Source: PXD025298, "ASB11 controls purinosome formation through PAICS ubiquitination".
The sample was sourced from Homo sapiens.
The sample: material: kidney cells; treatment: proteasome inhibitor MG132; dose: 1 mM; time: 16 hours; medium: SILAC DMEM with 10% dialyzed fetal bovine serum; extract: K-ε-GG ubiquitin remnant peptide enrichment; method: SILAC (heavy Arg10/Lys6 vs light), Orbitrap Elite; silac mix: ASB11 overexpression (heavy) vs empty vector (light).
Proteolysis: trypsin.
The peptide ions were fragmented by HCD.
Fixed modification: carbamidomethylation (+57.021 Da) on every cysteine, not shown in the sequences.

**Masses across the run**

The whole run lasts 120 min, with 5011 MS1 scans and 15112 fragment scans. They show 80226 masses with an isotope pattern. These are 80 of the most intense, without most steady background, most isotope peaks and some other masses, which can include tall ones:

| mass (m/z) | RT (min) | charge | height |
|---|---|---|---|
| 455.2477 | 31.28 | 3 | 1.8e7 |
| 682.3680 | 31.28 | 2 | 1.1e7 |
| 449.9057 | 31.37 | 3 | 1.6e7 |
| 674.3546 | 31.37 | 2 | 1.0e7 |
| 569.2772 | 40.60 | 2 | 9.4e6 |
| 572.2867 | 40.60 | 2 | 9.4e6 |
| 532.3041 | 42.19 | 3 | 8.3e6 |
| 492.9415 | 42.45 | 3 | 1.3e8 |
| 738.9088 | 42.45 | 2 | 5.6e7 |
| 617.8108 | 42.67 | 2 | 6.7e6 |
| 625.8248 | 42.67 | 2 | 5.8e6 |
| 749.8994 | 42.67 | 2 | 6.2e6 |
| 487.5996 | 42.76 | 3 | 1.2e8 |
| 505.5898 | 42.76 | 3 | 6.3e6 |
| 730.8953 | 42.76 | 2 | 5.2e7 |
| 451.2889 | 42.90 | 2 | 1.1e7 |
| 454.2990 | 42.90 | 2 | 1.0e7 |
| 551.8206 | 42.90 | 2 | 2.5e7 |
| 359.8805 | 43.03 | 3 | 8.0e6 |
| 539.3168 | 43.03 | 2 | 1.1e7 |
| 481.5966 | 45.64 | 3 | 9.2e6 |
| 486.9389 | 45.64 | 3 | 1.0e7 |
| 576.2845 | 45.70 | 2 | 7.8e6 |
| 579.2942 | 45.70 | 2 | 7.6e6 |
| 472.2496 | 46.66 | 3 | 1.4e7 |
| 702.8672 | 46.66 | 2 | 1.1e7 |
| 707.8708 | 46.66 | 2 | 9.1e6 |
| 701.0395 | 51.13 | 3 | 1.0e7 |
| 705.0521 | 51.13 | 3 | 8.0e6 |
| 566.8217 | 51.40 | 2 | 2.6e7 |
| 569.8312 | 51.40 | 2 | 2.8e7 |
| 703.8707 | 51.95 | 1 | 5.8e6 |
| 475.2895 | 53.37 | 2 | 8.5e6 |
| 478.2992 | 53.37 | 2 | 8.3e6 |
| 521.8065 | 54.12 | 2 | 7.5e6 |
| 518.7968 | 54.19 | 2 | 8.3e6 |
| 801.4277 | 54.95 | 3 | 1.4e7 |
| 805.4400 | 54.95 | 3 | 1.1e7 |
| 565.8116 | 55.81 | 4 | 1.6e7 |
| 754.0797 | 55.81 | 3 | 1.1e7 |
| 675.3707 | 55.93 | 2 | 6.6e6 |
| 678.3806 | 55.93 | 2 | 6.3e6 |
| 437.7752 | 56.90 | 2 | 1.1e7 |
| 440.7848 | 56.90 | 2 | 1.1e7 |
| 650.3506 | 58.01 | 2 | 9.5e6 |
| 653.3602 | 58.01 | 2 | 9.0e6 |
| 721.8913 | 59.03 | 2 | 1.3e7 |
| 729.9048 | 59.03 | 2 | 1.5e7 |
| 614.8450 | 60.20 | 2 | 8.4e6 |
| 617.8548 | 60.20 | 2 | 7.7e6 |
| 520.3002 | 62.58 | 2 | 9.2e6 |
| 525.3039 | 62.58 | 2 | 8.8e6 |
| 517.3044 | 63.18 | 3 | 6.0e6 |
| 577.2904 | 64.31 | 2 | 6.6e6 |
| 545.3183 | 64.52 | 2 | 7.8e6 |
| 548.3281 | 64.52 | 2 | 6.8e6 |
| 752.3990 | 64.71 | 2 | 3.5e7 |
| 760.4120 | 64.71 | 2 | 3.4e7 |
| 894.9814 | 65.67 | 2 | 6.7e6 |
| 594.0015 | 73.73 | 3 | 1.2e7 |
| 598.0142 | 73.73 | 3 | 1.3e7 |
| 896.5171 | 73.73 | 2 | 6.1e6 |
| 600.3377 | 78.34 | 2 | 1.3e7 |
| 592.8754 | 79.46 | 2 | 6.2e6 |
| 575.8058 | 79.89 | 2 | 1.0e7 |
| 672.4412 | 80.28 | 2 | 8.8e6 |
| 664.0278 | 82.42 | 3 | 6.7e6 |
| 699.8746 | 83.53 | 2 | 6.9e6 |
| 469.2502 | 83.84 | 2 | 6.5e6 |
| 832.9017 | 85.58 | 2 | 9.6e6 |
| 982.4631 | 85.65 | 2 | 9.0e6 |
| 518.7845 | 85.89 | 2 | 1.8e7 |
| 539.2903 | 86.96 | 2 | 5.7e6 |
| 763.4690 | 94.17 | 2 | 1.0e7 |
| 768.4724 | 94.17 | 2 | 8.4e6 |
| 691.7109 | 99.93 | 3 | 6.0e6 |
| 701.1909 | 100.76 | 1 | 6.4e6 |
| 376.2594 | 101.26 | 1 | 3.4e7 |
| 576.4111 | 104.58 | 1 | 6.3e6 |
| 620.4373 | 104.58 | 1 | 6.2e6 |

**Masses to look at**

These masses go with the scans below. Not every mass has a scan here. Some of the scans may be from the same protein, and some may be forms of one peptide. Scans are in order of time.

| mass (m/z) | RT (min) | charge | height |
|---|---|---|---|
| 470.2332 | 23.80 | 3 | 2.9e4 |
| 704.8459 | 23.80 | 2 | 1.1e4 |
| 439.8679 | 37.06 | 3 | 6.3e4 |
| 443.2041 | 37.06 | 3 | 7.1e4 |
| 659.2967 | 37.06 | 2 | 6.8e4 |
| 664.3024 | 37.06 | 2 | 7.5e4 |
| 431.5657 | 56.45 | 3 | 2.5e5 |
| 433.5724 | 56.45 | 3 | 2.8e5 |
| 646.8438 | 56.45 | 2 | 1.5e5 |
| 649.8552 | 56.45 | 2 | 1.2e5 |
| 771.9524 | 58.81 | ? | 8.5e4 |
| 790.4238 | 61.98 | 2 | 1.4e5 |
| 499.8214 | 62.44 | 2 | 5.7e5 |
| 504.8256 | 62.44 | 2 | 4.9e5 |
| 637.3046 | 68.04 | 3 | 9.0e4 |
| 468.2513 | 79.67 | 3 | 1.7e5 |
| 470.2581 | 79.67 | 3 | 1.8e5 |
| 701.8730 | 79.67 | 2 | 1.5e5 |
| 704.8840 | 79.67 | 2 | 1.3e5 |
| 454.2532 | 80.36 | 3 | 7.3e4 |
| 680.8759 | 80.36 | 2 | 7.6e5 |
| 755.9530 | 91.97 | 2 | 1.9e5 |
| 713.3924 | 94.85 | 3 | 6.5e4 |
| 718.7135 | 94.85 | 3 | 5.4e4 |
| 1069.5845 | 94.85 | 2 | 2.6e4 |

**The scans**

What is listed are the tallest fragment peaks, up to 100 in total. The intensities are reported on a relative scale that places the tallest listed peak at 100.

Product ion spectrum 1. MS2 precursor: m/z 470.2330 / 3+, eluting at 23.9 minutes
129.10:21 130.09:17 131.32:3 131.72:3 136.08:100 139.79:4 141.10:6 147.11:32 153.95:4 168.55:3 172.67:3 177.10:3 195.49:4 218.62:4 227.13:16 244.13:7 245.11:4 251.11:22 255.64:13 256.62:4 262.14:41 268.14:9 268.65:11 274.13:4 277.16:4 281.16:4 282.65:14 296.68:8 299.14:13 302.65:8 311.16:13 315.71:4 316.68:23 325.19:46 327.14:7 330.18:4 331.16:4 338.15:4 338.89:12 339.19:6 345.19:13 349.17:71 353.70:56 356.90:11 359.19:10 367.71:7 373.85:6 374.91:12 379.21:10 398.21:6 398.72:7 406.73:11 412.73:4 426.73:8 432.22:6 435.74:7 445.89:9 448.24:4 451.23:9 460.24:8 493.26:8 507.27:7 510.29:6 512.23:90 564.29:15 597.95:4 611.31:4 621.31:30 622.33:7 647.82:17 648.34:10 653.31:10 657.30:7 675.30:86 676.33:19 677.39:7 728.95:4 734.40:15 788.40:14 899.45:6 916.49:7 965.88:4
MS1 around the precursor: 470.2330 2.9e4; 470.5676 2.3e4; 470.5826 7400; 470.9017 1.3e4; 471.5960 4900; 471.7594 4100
What each peak is: 147.11 = y1+, 262.14 = y2+, 349.17 = y3+, 512.23 = y4+, 256.62 = y4++, 675.30 = y5+, 338.15 = y5++, 788.40 = y6+, 251.11 = b2+, 493.26 = b3+, 621.31 = b4+, 311.16 = b4++, 734.40 = b5+, 367.71 = b5++, 129.10 = y1-H2O+, 130.09 = y1-NH3+, 244.13 = y2-H2O+, 245.11 = y2-NH3+, 331.16 = y3-H2O+, 657.30 = y5-H2O+, 302.65 = b4-NH3++, 359.19 = b5-NH3++, 277.16 = IY internal, 299.14 = YY-CO internal, 327.14 = YY internal, 136.08 = imm(Y)
Interpretation: (+42.01)-AHK(+114.04)QIYYSDK
Est. probability: 0.99
Competing matches: none close
Protein: Cyclin-dependent kinases regulatory subunit 2 (CKS2, P33552)

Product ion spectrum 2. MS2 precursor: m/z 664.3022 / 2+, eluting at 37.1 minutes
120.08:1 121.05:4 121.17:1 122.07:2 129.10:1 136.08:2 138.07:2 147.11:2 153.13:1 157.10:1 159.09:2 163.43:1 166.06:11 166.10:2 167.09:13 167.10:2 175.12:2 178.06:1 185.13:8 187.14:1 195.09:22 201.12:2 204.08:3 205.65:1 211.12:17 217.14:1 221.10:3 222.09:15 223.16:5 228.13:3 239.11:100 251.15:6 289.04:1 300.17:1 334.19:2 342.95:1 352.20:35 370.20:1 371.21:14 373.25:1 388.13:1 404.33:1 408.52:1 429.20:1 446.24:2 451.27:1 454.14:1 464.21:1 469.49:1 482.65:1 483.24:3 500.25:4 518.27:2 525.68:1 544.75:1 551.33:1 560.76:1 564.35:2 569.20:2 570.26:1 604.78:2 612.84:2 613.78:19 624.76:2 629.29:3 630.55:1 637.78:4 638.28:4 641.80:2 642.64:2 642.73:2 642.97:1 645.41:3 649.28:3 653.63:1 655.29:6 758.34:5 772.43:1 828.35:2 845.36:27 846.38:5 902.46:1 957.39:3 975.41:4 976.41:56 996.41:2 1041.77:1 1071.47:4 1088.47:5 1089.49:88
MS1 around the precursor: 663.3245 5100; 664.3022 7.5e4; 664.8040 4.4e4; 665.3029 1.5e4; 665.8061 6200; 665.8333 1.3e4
What each peak is: 185.13 = y1+, 371.21 = y2+, 500.25 = y3+, 629.29 = y4+, 758.34 = y5+, 845.36 = y6+, 976.41 = y7+, 1089.49 = y8+, 613.78 = y9++, 239.11 = b2+, 352.20 = b3+, 483.24 = b4+, 570.26 = b5+, 957.39 = b8+, 1071.47 = y8-H2O+, 604.78 = y9-H2O++, 221.10 = b2-H2O+, 334.19 = b3-H2O+, 211.12 = a2+, 655.29 = p-H2O++, 223.16 = HL-CO internal, 251.15 = HL internal, 388.13 = EEE internal, 159.09 = imm(W), 846.38 = y6+ iso1
Interpretation: THLMSEEEWR(+10.01)
Est. probability: 0.99
Competing matches: none close
Protein: Cyclin-dependent kinases regulatory subunit 2 (CKS2, P33552)

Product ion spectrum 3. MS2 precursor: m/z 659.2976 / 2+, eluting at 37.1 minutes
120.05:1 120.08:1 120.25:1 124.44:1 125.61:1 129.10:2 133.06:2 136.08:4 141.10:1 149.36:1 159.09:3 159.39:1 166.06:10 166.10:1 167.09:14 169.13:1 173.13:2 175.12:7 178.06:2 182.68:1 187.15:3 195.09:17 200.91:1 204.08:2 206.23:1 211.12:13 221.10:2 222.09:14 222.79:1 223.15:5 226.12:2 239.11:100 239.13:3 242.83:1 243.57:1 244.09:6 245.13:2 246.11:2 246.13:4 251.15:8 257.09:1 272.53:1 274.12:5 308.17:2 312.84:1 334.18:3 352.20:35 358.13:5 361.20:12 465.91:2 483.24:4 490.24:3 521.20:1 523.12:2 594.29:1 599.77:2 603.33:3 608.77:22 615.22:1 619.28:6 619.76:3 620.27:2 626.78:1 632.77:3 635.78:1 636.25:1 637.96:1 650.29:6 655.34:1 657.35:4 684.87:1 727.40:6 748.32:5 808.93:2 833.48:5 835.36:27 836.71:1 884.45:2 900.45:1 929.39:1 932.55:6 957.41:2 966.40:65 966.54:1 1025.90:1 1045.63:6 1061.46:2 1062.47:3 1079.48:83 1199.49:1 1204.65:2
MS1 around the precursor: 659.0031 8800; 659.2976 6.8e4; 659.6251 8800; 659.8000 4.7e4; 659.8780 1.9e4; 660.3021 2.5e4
Against scan 2, this peptide measures about 10.01 Da lighter. The peaks in common include scan 2's b2+, b3+, b4+ and b8+. Shifted by that mass: scan 2's y1+ to 175.12, y2+ to 361.20, y3+ to 490.24, y4+ to 619.28, y5+ to 748.32.
What each peak is: 175.12 = y1+, 361.20 = y2+, 490.24 = y3+, 619.28 = y4+, 748.32 = y5+, 835.36 = y6+, 966.40 = y7+, 1079.48 = y8+, 608.77 = y9++, 239.11 = b2+, 352.20 = b3+, 483.24 = b4+, 957.41 = b8+, 1061.46 = y8-H2O+, 1062.47 = y8-NH3+, 599.77 = y9-H2O++, 221.10 = b2-H2O+, 334.18 = b3-H2O+, 211.12 = a2+, 929.39 = a8+, 650.29 = p-H2O++, 223.15 = HL-CO internal, 245.13 = LM internal, 251.15 = HL internal, 159.09 = imm(W)
Interpretation: THLMSEEEWR
Est. probability: 0.99
Competing matches: none close
Protein: Cyclin-dependent kinases regulatory subunit 2 (CKS2, P33552)

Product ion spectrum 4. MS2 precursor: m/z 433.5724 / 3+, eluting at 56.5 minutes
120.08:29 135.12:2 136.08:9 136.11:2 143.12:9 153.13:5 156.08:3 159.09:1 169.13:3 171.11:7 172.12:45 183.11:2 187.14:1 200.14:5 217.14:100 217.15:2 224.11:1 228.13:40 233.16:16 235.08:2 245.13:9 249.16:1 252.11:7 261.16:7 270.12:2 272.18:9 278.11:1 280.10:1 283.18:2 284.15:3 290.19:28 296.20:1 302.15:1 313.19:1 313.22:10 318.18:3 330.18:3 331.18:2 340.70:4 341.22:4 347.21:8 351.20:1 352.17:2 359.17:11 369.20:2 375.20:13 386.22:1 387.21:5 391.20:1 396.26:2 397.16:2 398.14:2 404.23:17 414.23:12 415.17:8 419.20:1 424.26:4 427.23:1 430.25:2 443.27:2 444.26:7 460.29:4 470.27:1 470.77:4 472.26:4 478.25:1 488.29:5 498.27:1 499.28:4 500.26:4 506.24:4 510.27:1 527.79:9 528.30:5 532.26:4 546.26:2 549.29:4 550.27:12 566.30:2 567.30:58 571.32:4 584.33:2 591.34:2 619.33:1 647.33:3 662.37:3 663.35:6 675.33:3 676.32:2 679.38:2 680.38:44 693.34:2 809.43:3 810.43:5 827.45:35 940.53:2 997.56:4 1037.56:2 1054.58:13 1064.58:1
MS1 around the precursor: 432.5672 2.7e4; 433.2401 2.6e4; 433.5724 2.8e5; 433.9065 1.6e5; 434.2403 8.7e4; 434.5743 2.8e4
What each peak is: 153.13 = y1+, 290.19 = y2+, 404.23 = y3+, 567.30 = y4+, 284.15 = y4++, 680.38 = y5+, 340.70 = y5++, 827.45 = y6+, 414.23 = y6++, 940.53 = y7+, 470.77 = y7++, 997.56 = y8+, 499.28 = y8++, 1054.58 = y9+, 527.79 = y9++, 584.33 = y10++, 245.13 = b2+, 302.15 = b3+, 359.17 = b4+, 472.26 = b5+, 619.33 = b6+, 135.12 = y1-H2O+, 136.11 = y1-NH3+, 272.18 = y2-H2O+, 386.22 = y3-H2O+, 387.21 = y3-NH3+, 549.29 = y4-H2O+, 550.27 = y4-NH3+, 663.35 = y5-NH3+, 810.43 = y6-NH3+, 217.14 = a2+, 331.18 = a4+, 444.26 = a5+, 591.34 = a6+, 143.12 = IG-CO internal, 171.11 = IG internal, 224.11 = NH-CO internal, 228.13 = IGG internal, 233.16 = LF-CO internal, 252.11 = NH internal, 261.16 = LF internal, 278.11 = YN internal, 318.18 = GLF internal, 341.22 = IGGL internal, 375.20 = GGLF internal, 391.20 = IYN internal, 415.17 = YNH internal, 120.08 = imm(F), 136.08 = imm(Y), 528.30 = y9++ iso1
Interpretation: MIGGLFIYNHK(+6.02)
Est. probability: 0.99
Competing matches: none close
Protein: AP-2 complex subunit mu (AP2M1, Q96CW1)

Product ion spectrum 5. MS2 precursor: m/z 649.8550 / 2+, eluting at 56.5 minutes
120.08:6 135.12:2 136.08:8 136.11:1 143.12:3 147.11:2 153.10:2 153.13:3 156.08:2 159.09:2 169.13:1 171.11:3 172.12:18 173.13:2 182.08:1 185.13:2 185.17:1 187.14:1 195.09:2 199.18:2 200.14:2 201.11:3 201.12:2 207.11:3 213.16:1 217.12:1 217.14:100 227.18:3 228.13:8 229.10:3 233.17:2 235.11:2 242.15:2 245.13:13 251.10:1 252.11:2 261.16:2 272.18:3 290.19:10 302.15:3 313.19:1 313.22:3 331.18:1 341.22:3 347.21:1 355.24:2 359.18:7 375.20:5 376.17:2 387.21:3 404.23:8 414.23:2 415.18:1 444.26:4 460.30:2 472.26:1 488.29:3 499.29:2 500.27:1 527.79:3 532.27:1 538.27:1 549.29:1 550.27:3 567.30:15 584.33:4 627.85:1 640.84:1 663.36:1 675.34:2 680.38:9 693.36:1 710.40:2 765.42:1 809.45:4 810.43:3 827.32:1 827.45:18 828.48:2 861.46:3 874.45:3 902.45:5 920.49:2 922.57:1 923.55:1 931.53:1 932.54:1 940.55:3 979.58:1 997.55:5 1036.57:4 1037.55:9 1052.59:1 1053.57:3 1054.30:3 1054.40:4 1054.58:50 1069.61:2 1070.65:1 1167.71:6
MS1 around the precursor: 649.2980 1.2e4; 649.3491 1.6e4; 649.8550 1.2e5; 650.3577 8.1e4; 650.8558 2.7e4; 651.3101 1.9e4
Same neutral mass as scan 4, in a different charge state and at about the same time. Shared peaks include scan 4's y4+, y5+, y6+, y6++, y8+, y9+, y9++ and y10++.
What each peak is: 153.13 = y1+, 290.19 = y2+, 404.23 = y3+, 567.30 = y4+, 680.38 = y5+, 827.45 = y6+, 414.23 = y6++, 997.55 = y8+, 1054.58 = y9+, 527.79 = y9++, 584.33 = y10++, 245.13 = b2+, 302.15 = b3+, 359.18 = b4+, 472.26 = b5+, 135.12 = y1-H2O+, 136.11 = y1-NH3+, 272.18 = y2-H2O+, 387.21 = y3-NH3+, 549.29 = y4-H2O+, 550.27 = y4-NH3+, 810.43 = y6-NH3+, 1037.55 = y9-NH3+, 217.14 = a2+, 331.18 = a4+, 444.26 = a5+, 143.12 = IG-CO internal, 171.11 = IG internal, 228.13 = IGG internal, 233.17 = LF-CO internal, 252.11 = NH internal, 261.16 = LF internal, 341.22 = IGGL internal, 375.20 = GGLF internal, 415.18 = YNH internal, 538.27 = FIYN internal, 120.08 = imm(F), 136.08 = imm(Y)
Interpretation: MIGGLFIYNHK(+6.02)
Est. probability: 0.99
Competing matches: none close
Protein: AP-2 complex subunit mu (AP2M1, Q96CW1)

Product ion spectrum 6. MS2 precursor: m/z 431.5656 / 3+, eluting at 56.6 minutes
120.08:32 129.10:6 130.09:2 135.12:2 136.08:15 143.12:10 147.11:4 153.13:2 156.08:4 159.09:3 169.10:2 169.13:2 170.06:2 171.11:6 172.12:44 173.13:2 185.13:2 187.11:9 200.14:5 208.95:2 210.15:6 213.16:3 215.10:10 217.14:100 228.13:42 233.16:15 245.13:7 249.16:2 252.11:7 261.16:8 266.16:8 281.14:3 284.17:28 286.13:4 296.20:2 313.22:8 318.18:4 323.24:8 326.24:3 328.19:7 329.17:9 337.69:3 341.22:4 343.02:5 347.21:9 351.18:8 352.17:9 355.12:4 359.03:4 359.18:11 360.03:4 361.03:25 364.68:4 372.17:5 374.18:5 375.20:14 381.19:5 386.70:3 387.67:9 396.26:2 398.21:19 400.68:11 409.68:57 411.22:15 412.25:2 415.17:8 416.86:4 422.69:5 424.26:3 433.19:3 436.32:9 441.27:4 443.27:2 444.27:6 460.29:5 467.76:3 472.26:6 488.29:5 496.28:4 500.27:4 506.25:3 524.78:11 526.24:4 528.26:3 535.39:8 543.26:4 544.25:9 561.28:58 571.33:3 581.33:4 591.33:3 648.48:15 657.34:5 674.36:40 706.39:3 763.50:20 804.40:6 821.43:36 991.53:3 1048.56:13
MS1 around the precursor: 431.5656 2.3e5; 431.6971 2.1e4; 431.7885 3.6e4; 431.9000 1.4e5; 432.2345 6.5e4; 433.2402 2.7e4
Compared with scan 4, the neutral mass is about 6.02 Da lighter. Shared peaks include that scan's b2+, b4+ and b5+. Moved by the same mass, divided by the ion's charge: that scan's y1+ to 147.11, y2+ to 284.17, y3+ to 398.21, y4+ to 561.28, y4++ to 281.14.
What each peak is: 147.11 = y1+, 284.17 = y2+, 398.21 = y3+, 561.28 = y4+, 281.14 = y4++, 674.36 = y5+, 337.69 = y5++, 821.43 = y6+, 411.22 = y6++, 467.76 = y7++, 991.53 = y8+, 496.28 = y8++, 1048.56 = y9+, 524.78 = y9++, 581.33 = y10++, 245.13 = b2+, 359.18 = b4+, 472.26 = b5+, 129.10 = y1-H2O+, 130.09 = y1-NH3+, 266.16 = y2-H2O+, 381.19 = y3-NH3+, 543.26 = y4-H2O+, 544.25 = y4-NH3+, 657.34 = y5-NH3+, 329.17 = y5-NH3++, 804.40 = y6-NH3+, 217.14 = a2+, 444.27 = a5+, 143.12 = IG-CO internal, 171.11 = IG internal, 228.13 = IGG internal, 233.16 = LF-CO internal, 252.11 = NH internal, 261.16 = LF internal, 318.18 = GLF internal, 341.22 = IGGL internal, 375.20 = GGLF internal, 415.17 = YNH internal, 528.26 = IYNH internal, 120.08 = imm(F), 136.08 = imm(Y)
Interpretation: MIGGLFIYNHK
Est. probability: 0.99
Competing matches: none close
Protein: AP-2 complex subunit mu (AP2M1, Q96CW1)

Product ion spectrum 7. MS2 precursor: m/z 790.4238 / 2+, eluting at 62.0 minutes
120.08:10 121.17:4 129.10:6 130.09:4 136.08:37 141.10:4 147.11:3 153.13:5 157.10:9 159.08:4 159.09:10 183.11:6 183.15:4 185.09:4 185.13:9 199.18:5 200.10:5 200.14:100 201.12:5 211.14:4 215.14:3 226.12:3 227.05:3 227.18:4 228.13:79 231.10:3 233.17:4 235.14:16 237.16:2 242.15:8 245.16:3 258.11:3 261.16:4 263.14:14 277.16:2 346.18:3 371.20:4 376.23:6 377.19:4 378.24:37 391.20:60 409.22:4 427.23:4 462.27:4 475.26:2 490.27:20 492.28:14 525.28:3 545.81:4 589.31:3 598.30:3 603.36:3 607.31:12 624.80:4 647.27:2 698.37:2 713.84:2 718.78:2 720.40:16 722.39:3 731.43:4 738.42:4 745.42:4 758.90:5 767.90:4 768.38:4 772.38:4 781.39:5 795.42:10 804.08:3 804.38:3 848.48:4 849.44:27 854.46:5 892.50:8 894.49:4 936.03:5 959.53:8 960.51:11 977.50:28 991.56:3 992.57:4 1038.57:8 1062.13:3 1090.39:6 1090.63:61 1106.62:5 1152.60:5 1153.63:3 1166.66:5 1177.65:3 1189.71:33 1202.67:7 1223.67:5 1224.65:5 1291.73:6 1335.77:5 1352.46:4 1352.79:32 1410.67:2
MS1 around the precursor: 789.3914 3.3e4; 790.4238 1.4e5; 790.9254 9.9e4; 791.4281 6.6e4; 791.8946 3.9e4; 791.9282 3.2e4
What each peak is: 153.13 = y1+, 378.24 = y4+, 492.28 = y5+, 607.31 = y6+, 720.40 = y7+, 849.44 = y8+, 977.50 = y9+, 228.13 = b2+, 391.20 = b3+, 490.27 = b4+, 475.26 = y5-NH3+, 200.14 = a2+, 462.27 = a4+, 226.12 = PGA internal, 235.14 = YV-CO internal, 242.15 = LQ internal, 258.11 = QE internal, 263.14 = YV internal, 277.16 = IY internal, 371.20 = LQE internal, 376.23 = IYV internal, 136.08 = imm(Y)
Interpretation: NIYVLQELDNPGAK(+6.02)
Est. probability: 0.99
Competing matches: none close
Protein: X-ray repair cross-complementing protein 6 (XRCC6, P12956)

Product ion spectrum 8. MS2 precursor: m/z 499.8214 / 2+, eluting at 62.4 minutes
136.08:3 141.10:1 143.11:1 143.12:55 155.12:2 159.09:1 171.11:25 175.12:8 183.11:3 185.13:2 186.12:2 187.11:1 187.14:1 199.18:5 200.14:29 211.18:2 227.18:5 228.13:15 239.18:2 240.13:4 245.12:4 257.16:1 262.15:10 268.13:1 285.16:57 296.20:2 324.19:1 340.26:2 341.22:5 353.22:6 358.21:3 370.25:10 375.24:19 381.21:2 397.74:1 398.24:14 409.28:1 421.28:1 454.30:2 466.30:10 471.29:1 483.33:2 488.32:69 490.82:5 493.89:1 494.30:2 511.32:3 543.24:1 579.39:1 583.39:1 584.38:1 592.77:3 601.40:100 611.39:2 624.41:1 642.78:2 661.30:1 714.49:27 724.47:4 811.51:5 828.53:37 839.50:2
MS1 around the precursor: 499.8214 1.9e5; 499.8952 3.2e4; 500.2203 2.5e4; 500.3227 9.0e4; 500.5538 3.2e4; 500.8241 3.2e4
What each peak is: 175.12 = y1+, 262.15 = y2+, 375.24 = y3+, 488.32 = y4+, 601.40 = y5+, 714.49 = y6+, 828.53 = y7+, 171.11 = b2+, 285.16 = b3+, 398.24 = b4+, 511.32 = b5+, 624.41 = b6+, 245.12 = y2-NH3+, 358.21 = y3-NH3+, 471.29 = y4-NH3+, 583.39 = y5-H2O+, 584.38 = y5-NH3+, 811.51 = y7-NH3+, 268.13 = b3-NH3+, 381.21 = b4-NH3+, 494.30 = b5-NH3+, 143.12 = a2+, 257.16 = a3+, 370.25 = a4+, 483.33 = a5+, 490.82 = p-H2O++, 199.18 = II-CO internal, 200.14 = LN-CO internal, 227.18 = II internal, 228.13 = LN internal, 340.26 = IIL internal, 341.22 = LNI internal, 454.30 = LNII internal
Interpretation: GLNIILISR
Est. probability: 0.99
Competing matches: none close
Protein: Inactive hydroxysteroid dehydrogenase-like protein 1 (HSDL1, Q3SXM5)

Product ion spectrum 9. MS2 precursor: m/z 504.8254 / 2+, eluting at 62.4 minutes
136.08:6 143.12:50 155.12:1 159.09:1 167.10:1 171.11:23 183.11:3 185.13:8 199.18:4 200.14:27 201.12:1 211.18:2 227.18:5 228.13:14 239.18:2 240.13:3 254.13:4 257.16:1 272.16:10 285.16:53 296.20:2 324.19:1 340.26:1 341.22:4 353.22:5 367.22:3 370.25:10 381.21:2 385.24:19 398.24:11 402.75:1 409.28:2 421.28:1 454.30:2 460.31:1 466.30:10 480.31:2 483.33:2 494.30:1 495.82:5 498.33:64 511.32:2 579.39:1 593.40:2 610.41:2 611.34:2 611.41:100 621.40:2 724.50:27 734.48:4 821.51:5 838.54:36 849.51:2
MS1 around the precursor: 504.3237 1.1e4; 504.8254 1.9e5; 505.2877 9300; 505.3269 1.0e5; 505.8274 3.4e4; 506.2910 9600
Compared with scan 8, the neutral mass is about 10.01 Da heavier. The peaks in common include that scan's b2+, b3+, b4+ and b5+. Shifted by that mass: scan 8's y1+ to 185.13, y2+ to 272.16, y3+ to 385.24, y4+ to 498.33, y5+ to 611.41.
What each peak is: 185.13 = y1+, 272.16 = y2+, 385.24 = y3+, 498.33 = y4+, 611.41 = y5+, 724.50 = y6+, 838.54 = y7+, 171.11 = b2+, 285.16 = b3+, 398.24 = b4+, 511.32 = b5+, 480.31 = y4-H2O+, 593.40 = y5-H2O+, 821.51 = y7-NH3+, 381.21 = b4-NH3+, 494.30 = b5-NH3+, 143.12 = a2+, 257.16 = a3+, 370.25 = a4+, 483.33 = a5+, 495.82 = p-H2O++, 183.11 = IS-H2O internal, 199.18 = II-CO internal, 200.14 = LN-CO internal, 201.12 = IS internal, 227.18 = II internal, 228.13 = LN internal, 340.26 = IIL internal, 341.22 = LNI internal, 454.30 = LNII internal
Interpretation: GLNIILISR(+10.01)
Est. probability: 0.99
Competing matches: none close
Protein: Inactive hydroxysteroid dehydrogenase-like protein 1 (HSDL1, Q3SXM5)

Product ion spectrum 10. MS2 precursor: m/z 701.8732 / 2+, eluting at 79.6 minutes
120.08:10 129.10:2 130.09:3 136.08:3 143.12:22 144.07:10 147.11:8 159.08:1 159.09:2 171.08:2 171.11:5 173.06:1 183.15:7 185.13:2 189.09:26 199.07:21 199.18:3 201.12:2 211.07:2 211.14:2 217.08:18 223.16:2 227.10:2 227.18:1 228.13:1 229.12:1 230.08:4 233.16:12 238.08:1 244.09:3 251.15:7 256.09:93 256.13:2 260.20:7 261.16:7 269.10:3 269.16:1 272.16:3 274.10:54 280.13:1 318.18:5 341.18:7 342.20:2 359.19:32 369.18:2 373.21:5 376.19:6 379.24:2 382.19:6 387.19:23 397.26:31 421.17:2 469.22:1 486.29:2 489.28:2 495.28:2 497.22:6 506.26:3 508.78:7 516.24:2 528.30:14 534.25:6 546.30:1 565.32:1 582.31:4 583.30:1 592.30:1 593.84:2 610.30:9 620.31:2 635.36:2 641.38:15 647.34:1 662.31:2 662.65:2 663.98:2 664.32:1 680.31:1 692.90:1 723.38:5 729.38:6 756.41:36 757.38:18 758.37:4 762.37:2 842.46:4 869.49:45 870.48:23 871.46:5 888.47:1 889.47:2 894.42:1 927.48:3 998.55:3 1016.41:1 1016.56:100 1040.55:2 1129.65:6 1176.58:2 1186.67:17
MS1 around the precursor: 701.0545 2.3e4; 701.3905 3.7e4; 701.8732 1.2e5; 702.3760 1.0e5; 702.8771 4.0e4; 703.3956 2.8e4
What each peak is: 147.11 = y1+, 260.20 = y2+, 397.26 = y3+, 528.30 = y4+, 641.38 = y5+, 756.41 = y6+, 869.49 = y7+, 1016.56 = y8+, 508.78 = y8++, 1129.65 = y9+, 565.32 = y9++, 1186.67 = y10+, 593.84 = y10++, 217.08 = b2+, 274.10 = b3+, 387.19 = b4+, 534.25 = b5+, 647.34 = b6+, 762.37 = b7+, 129.10 = y1-H2O+, 130.09 = y1-NH3+, 379.24 = y3-H2O+, 998.55 = y8-H2O+, 635.36 = y11-H2O++, 199.07 = b2-H2O+, 256.09 = b3-H2O+, 369.18 = b4-H2O+, 516.24 = b5-H2O+, 189.09 = a2+, 359.19 = a4+, 506.26 = a5+, 143.12 = GI-CO internal, 159.08 = TG internal, 171.11 = GI internal, 201.12 = LD-CO internal, 223.16 = HL-CO internal, 229.12 = LD internal, 233.16 = IF-CO internal, 251.15 = HL internal, 261.16 = IF internal, 269.10 = MH internal, 272.16 = TGI internal, 318.18 = GIF internal, 342.20 = LDL internal, 376.19 = FLD internal, 382.19 = LMH internal, 495.28 = LMHL internal, 497.22 = DLMH internal, 120.08 = imm(F)
Interpretation: DTGIFLDLMHLK
Est. probability: 0.99
Competing matches: none close
Protein: X-ray repair cross-complementing protein 6 (XRCC6, P12956)

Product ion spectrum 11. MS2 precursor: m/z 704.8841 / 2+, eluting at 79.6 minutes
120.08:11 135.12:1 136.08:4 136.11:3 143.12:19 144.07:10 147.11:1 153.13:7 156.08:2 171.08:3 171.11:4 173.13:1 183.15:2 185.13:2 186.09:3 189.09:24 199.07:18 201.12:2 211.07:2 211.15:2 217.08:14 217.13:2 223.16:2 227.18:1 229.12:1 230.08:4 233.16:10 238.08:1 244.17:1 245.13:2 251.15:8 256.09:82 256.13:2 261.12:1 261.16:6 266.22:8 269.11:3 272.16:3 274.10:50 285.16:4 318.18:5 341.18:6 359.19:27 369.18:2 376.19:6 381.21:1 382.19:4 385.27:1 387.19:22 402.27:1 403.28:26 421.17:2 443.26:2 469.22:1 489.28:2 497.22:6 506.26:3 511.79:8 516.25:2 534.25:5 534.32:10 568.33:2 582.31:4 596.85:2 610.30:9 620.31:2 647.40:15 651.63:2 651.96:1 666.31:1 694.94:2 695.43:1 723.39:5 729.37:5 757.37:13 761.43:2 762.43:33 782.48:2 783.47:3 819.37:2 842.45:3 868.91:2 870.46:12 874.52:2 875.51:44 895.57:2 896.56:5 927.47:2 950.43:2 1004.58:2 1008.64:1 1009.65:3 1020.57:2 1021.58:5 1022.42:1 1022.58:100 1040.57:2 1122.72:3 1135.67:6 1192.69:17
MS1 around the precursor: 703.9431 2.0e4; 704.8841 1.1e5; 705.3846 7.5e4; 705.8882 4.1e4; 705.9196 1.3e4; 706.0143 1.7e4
Compared with scan 10, this peptide measures about 6.02 Da heavier. Recurring here: that scan's b2+, b3+, b4+ and b5+. Shifted by that mass: that scan's y1+ to 153.13, y2+ to 266.22, y3+ to 403.28, y4+ to 534.32, y5+ to 647.40.
What each peak is: 153.13 = y1+, 266.22 = y2+, 403.28 = y3+, 534.32 = y4+, 647.40 = y5+, 762.43 = y6+, 875.51 = y7+, 1022.58 = y8+, 511.79 = y8++, 1135.67 = y9+, 568.33 = y9++, 1192.69 = y10+, 596.85 = y10++, 217.08 = b2+, 274.10 = b3+, 387.19 = b4+, 534.25 = b5+, 135.12 = y1-H2O+, 136.11 = y1-NH3+, 385.27 = y3-H2O+, 199.07 = b2-H2O+, 256.09 = b3-H2O+, 369.18 = b4-H2O+, 516.25 = b5-H2O+, 189.09 = a2+, 359.19 = a4+, 506.26 = a5+, 143.12 = GI-CO internal, 171.11 = GI internal, 201.12 = LD-CO internal, 217.13 = LM-CO internal, 223.16 = HL-CO internal, 229.12 = LD internal, 233.16 = IF-CO internal, 245.13 = LM internal, 251.15 = HL internal, 261.16 = IF internal, 269.11 = MH internal, 272.16 = TGI internal, 318.18 = GIF internal, 376.19 = FLD internal, 382.19 = LMH internal, 497.22 = DLMH internal, 120.08 = imm(F)
Interpretation: DTGIFLDLMHLK(+6.02)
Est. probability: 0.99
Competing matches: none close
Protein: X-ray repair cross-complementing protein 6 (XRCC6, P12956)

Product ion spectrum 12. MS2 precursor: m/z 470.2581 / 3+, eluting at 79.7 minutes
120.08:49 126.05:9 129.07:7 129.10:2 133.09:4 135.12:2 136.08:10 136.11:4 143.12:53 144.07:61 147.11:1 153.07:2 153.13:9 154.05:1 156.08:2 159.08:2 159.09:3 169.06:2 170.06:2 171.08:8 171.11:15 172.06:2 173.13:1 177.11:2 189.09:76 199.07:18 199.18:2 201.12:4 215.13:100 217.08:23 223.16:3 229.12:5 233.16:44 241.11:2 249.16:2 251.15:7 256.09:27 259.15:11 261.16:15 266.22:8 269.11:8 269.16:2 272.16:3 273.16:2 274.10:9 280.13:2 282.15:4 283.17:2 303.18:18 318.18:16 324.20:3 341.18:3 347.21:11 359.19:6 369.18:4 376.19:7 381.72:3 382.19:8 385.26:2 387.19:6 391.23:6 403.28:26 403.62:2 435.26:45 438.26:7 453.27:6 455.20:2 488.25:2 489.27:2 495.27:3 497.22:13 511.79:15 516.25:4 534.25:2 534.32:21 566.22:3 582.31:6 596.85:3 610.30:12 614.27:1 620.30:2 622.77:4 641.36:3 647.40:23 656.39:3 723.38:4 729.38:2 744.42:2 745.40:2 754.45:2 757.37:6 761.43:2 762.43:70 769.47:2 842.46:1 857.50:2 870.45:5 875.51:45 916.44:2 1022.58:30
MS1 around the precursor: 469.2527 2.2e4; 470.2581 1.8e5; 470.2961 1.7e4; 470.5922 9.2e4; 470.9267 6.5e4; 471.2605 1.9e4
Same neutral mass as scan 11, at another charge and at about the same time. The peaks in common include scan 11's y3+, y4+, y5+, y6+, y7+, y8+, y8++ and y10++.
What each peak is: 153.13 = y1+, 266.22 = y2+, 403.28 = y3+, 534.32 = y4+, 647.40 = y5+, 324.20 = y5++, 762.43 = y6+, 381.72 = y6++, 875.51 = y7+, 438.26 = y7++, 1022.58 = y8+, 511.79 = y8++, 596.85 = y10++, 217.08 = b2+, 274.10 = b3+, 387.19 = b4+, 534.25 = b5+, 135.12 = y1-H2O+, 136.11 = y1-NH3+, 385.26 = y3-H2O+, 744.42 = y6-H2O+, 745.40 = y6-NH3+, 857.50 = y7-H2O+, 199.07 = b2-H2O+, 256.09 = b3-H2O+, 369.18 = b4-H2O+, 516.25 = b5-H2O+, 189.09 = a2+, 359.19 = a4+, 143.12 = GI-CO internal, 159.08 = TG internal, 171.11 = GI internal, 201.12 = LD-CO internal, 223.16 = HL-CO internal, 229.12 = LD internal, 233.16 = IF-CO internal, 241.11 = MH-CO internal, 251.15 = HL internal, 261.16 = IF internal, 269.11 = MH internal, 272.16 = TGI internal, 318.18 = GIF internal, 376.19 = FLD internal, 382.19 = LMH internal, 489.27 = IFLD internal, 495.27 = LMHL internal, 497.22 = DLMH internal, 120.08 = imm(F)
Interpretation: DTGIFLDLMHLK(+6.02)
Est. probability: 0.99
Competing matches: none close
Protein: X-ray repair cross-complementing protein 6 (XRCC6, P12956)

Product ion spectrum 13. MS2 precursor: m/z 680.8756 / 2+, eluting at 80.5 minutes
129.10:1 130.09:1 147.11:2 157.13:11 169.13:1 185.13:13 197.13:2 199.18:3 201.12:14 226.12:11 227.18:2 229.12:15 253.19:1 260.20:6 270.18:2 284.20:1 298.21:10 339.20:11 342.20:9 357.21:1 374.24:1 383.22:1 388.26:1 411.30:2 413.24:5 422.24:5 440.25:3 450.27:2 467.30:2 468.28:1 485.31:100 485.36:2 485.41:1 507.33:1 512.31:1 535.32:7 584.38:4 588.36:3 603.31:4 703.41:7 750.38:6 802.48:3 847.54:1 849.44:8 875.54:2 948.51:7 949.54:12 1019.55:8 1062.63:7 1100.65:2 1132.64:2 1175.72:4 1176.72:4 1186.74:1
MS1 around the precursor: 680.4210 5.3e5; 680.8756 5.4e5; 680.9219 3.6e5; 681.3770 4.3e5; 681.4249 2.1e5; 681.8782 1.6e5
What each peak is: 383.22 = y3+, 440.25 = y4+, 603.31 = y5+, 750.38 = y6+, 849.44 = y7+, 948.51 = y8+, 1019.55 = y9+, 1132.64 = y10+, 229.12 = b2+, 342.20 = b3+, 413.24 = b4+, 512.31 = b5+, 422.24 = y4-H2O+, 201.12 = a2+, 270.18 = AVV internal, 284.20 = LAV internal, 298.21 = LLA internal
Interpretation: DLLAVVFYGTEK(+6.02)
Est. probability: 0.99
Competing matches: none close
Protein: X-ray repair cross-complementing protein 6 (XRCC6, P12956)

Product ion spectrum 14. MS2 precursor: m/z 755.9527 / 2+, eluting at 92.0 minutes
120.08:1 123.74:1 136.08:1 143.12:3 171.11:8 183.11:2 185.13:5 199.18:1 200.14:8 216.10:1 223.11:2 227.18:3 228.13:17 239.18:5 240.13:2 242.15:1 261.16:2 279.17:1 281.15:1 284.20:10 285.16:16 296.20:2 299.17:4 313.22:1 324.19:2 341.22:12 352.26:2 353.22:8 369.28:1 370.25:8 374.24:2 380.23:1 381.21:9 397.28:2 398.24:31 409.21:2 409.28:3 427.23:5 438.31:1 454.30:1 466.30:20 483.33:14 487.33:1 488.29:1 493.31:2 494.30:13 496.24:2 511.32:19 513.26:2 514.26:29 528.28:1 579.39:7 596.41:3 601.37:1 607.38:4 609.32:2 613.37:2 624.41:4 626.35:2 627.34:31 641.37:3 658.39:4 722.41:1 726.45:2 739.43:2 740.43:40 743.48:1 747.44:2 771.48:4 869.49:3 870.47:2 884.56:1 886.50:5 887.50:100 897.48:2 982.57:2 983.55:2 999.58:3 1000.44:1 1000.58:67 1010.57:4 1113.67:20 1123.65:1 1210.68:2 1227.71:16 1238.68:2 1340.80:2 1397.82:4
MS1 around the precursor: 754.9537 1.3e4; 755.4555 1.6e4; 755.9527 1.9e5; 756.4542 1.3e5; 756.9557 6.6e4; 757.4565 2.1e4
Relative to scan 8, this peptide measures about 512.26 Da heavier. Recurring here: scan 8's b2+, b3+, b4+, b5+ and b6+. Shifted by that mass: scan 8's y3+ to 887.50 (y7+ here), y4+ to 1000.58 (y8+ here), y5+ to 1113.67 (y9+ here), y7+ to 1340.80 (y11+ here).
What each peak is: 887.50 = y7+, 1000.58 = y8+, 1113.67 = y9+, 1340.80 = y11+, 171.11 = b2+, 285.16 = b3+, 398.24 = b4+, 511.32 = b5+, 624.41 = b6+, 869.49 = y7-H2O+, 870.47 = y7-NH3+, 982.57 = y8-H2O+, 380.23 = b4-H2O+, 381.21 = b4-NH3+, 493.31 = b5-H2O+, 494.30 = b5-NH3+, 607.38 = b6-NH3+, 143.12 = a2+, 370.25 = a4+, 483.33 = a5+, 596.41 = a6+, 747.44 = p-NH3++, 199.18 = II-CO internal, 200.14 = LN-CO internal, 227.18 = II internal, 228.13 = LN internal, 341.22 = LNI internal, 454.30 = LNII internal
Interpretation: GLNIILISR(+6.02)NEEK(+6.02)
Est. probability: 0.70
Competing matches: none close
Protein: Inactive hydroxysteroid dehydrogenase-like protein 1 (HSDL1, Q3SXM5), if the peptide is right

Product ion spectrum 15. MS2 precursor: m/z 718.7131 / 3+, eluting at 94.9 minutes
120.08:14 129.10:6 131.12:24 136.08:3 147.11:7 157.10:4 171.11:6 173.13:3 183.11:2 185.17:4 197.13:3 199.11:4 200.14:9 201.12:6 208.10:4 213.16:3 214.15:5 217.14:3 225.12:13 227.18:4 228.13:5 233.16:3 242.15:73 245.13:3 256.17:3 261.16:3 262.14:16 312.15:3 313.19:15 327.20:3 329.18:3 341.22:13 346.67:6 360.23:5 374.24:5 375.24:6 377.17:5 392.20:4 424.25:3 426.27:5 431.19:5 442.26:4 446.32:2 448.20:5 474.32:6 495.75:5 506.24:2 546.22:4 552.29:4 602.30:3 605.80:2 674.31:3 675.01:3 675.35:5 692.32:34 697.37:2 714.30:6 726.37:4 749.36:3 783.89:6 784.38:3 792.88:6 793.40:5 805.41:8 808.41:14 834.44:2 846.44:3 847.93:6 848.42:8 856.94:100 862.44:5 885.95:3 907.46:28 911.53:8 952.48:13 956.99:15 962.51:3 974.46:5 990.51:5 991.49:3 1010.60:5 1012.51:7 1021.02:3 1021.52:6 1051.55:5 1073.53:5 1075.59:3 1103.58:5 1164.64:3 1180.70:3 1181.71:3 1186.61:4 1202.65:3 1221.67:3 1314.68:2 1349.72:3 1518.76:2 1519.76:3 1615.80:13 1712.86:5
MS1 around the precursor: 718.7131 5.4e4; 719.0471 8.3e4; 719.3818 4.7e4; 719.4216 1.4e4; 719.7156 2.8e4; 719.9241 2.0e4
What each peak is: no assignments
Interpretation: none found

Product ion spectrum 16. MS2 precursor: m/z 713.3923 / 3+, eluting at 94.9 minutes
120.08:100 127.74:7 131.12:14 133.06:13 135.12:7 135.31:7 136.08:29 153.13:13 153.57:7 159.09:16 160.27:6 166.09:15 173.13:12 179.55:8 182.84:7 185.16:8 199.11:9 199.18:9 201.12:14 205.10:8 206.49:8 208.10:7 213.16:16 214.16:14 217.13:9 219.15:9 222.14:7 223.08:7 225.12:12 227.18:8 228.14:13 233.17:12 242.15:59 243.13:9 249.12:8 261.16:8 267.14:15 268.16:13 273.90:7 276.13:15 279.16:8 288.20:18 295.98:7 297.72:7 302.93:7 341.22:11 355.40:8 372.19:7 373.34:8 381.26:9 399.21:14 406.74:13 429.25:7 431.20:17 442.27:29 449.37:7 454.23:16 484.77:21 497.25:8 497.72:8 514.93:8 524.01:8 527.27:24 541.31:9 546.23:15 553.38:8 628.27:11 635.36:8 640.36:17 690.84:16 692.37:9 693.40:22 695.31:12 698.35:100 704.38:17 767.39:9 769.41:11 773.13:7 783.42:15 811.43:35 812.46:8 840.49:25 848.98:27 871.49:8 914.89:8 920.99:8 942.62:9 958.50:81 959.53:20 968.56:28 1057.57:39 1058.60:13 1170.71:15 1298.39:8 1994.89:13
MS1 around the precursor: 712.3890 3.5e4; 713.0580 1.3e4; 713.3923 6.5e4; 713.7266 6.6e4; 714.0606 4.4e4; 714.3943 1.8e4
What each peak is: 153.13 = y1+, 268.16 = y2+, 454.23 = y4+, 698.35 = y6+, 811.43 = y7+, 958.50 = y8+, 1057.57 = y9+, 848.98 = y15++, 242.15 = b2+, 341.22 = b3+, 442.27 = b4+, 693.40 = b7+, 840.49 = b8+, 968.56 = b9+, 135.12 = y1-H2O+, 225.12 = b2-NH3+, 214.16 = a2+, 173.13 = VT-CO internal, 185.16 = LV-CO internal, 199.11 = TP internal, 201.12 = VT internal, 205.10 = GF internal, 213.16 = LV internal, 228.14 = QV internal, 233.17 = FL-CO internal, 261.16 = FL internal, 276.13 = FQ internal, 399.21 = PPGF internal, 429.25 = LPFA internal, 431.20 = PFAD internal, 527.27 = PPGFQ internal, 546.23 = PFADD internal, 640.36 = PPGFQL internal, 120.08 = imm(F)
Interpretation: IQVTPPGFQLVFLPFADDK(+6.02)
Est. probability: 0.99
Competing matches: none close
Protein: X-ray repair cross-complementing protein 6 (XRCC6, P12956)

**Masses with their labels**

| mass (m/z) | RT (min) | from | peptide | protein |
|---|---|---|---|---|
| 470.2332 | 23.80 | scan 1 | (+42.01)-AHK(+114.04)QIYYSDK | CKS2 |
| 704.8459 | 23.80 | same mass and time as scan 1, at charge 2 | (+42.01)-AHK(+114.04)QIYYSDK | CKS2 |
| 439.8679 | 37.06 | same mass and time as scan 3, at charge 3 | THLMSEEEWR | CKS2 |
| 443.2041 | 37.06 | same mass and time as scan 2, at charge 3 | THLMSEEEWR(+10.01) | CKS2 |
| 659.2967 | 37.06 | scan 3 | THLMSEEEWR | CKS2 |
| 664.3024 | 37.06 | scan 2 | THLMSEEEWR(+10.01) | CKS2 |
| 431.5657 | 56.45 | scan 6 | MIGGLFIYNHK | AP2M1 |
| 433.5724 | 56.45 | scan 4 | MIGGLFIYNHK(+6.02) | AP2M1 |
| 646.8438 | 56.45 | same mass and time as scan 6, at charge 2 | MIGGLFIYNHK | AP2M1 |
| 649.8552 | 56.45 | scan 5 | MIGGLFIYNHK(+6.02) | AP2M1 |
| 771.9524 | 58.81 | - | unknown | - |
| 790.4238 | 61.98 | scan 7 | NIYVLQELDNPGAK(+6.02) | XRCC6 |
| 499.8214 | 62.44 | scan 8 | GLNIILISR | HSDL1 |
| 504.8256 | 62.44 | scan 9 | GLNIILISR(+10.01) | HSDL1 |
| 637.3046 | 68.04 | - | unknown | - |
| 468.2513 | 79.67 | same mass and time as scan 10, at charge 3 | DTGIFLDLMHLK | XRCC6 |
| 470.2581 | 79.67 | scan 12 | DTGIFLDLMHLK(+6.02) | XRCC6 |
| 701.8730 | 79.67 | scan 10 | DTGIFLDLMHLK | XRCC6 |
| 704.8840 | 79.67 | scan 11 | DTGIFLDLMHLK(+6.02) | XRCC6 |
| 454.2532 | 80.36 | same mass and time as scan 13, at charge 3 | DLLAVVFYGTEK(+6.02) | XRCC6 |
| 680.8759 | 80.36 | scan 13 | DLLAVVFYGTEK(+6.02) | XRCC6 |
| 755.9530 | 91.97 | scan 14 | GLNIILISR(+6.02)NEEK(+6.02) (uncertain) | HSDL1, if the peptide is right |
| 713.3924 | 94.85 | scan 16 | IQVTPPGFQLVFLPFADDK(+6.02) | XRCC6 |
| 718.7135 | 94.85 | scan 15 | unknown | - |
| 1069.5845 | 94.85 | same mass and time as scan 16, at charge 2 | IQVTPPGFQLVFLPFADDK(+6.02) | XRCC6 |

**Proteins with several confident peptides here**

- Scans 1, 2 and 3: 2 peptides of Cyclin-dependent kinases regulatory subunit 2 (CKS2, P33552). These scans cover residues 2-11 and 35-44 of its 79 residues.
- Scans 7, 10, 11, 12, 13 and 16: 4 peptides of X-ray repair cross-complementing protein 6 (XRCC6, P12956). These scans cover residues 81-92, 101-114, 195-206 and 425-443 of its 609 residues.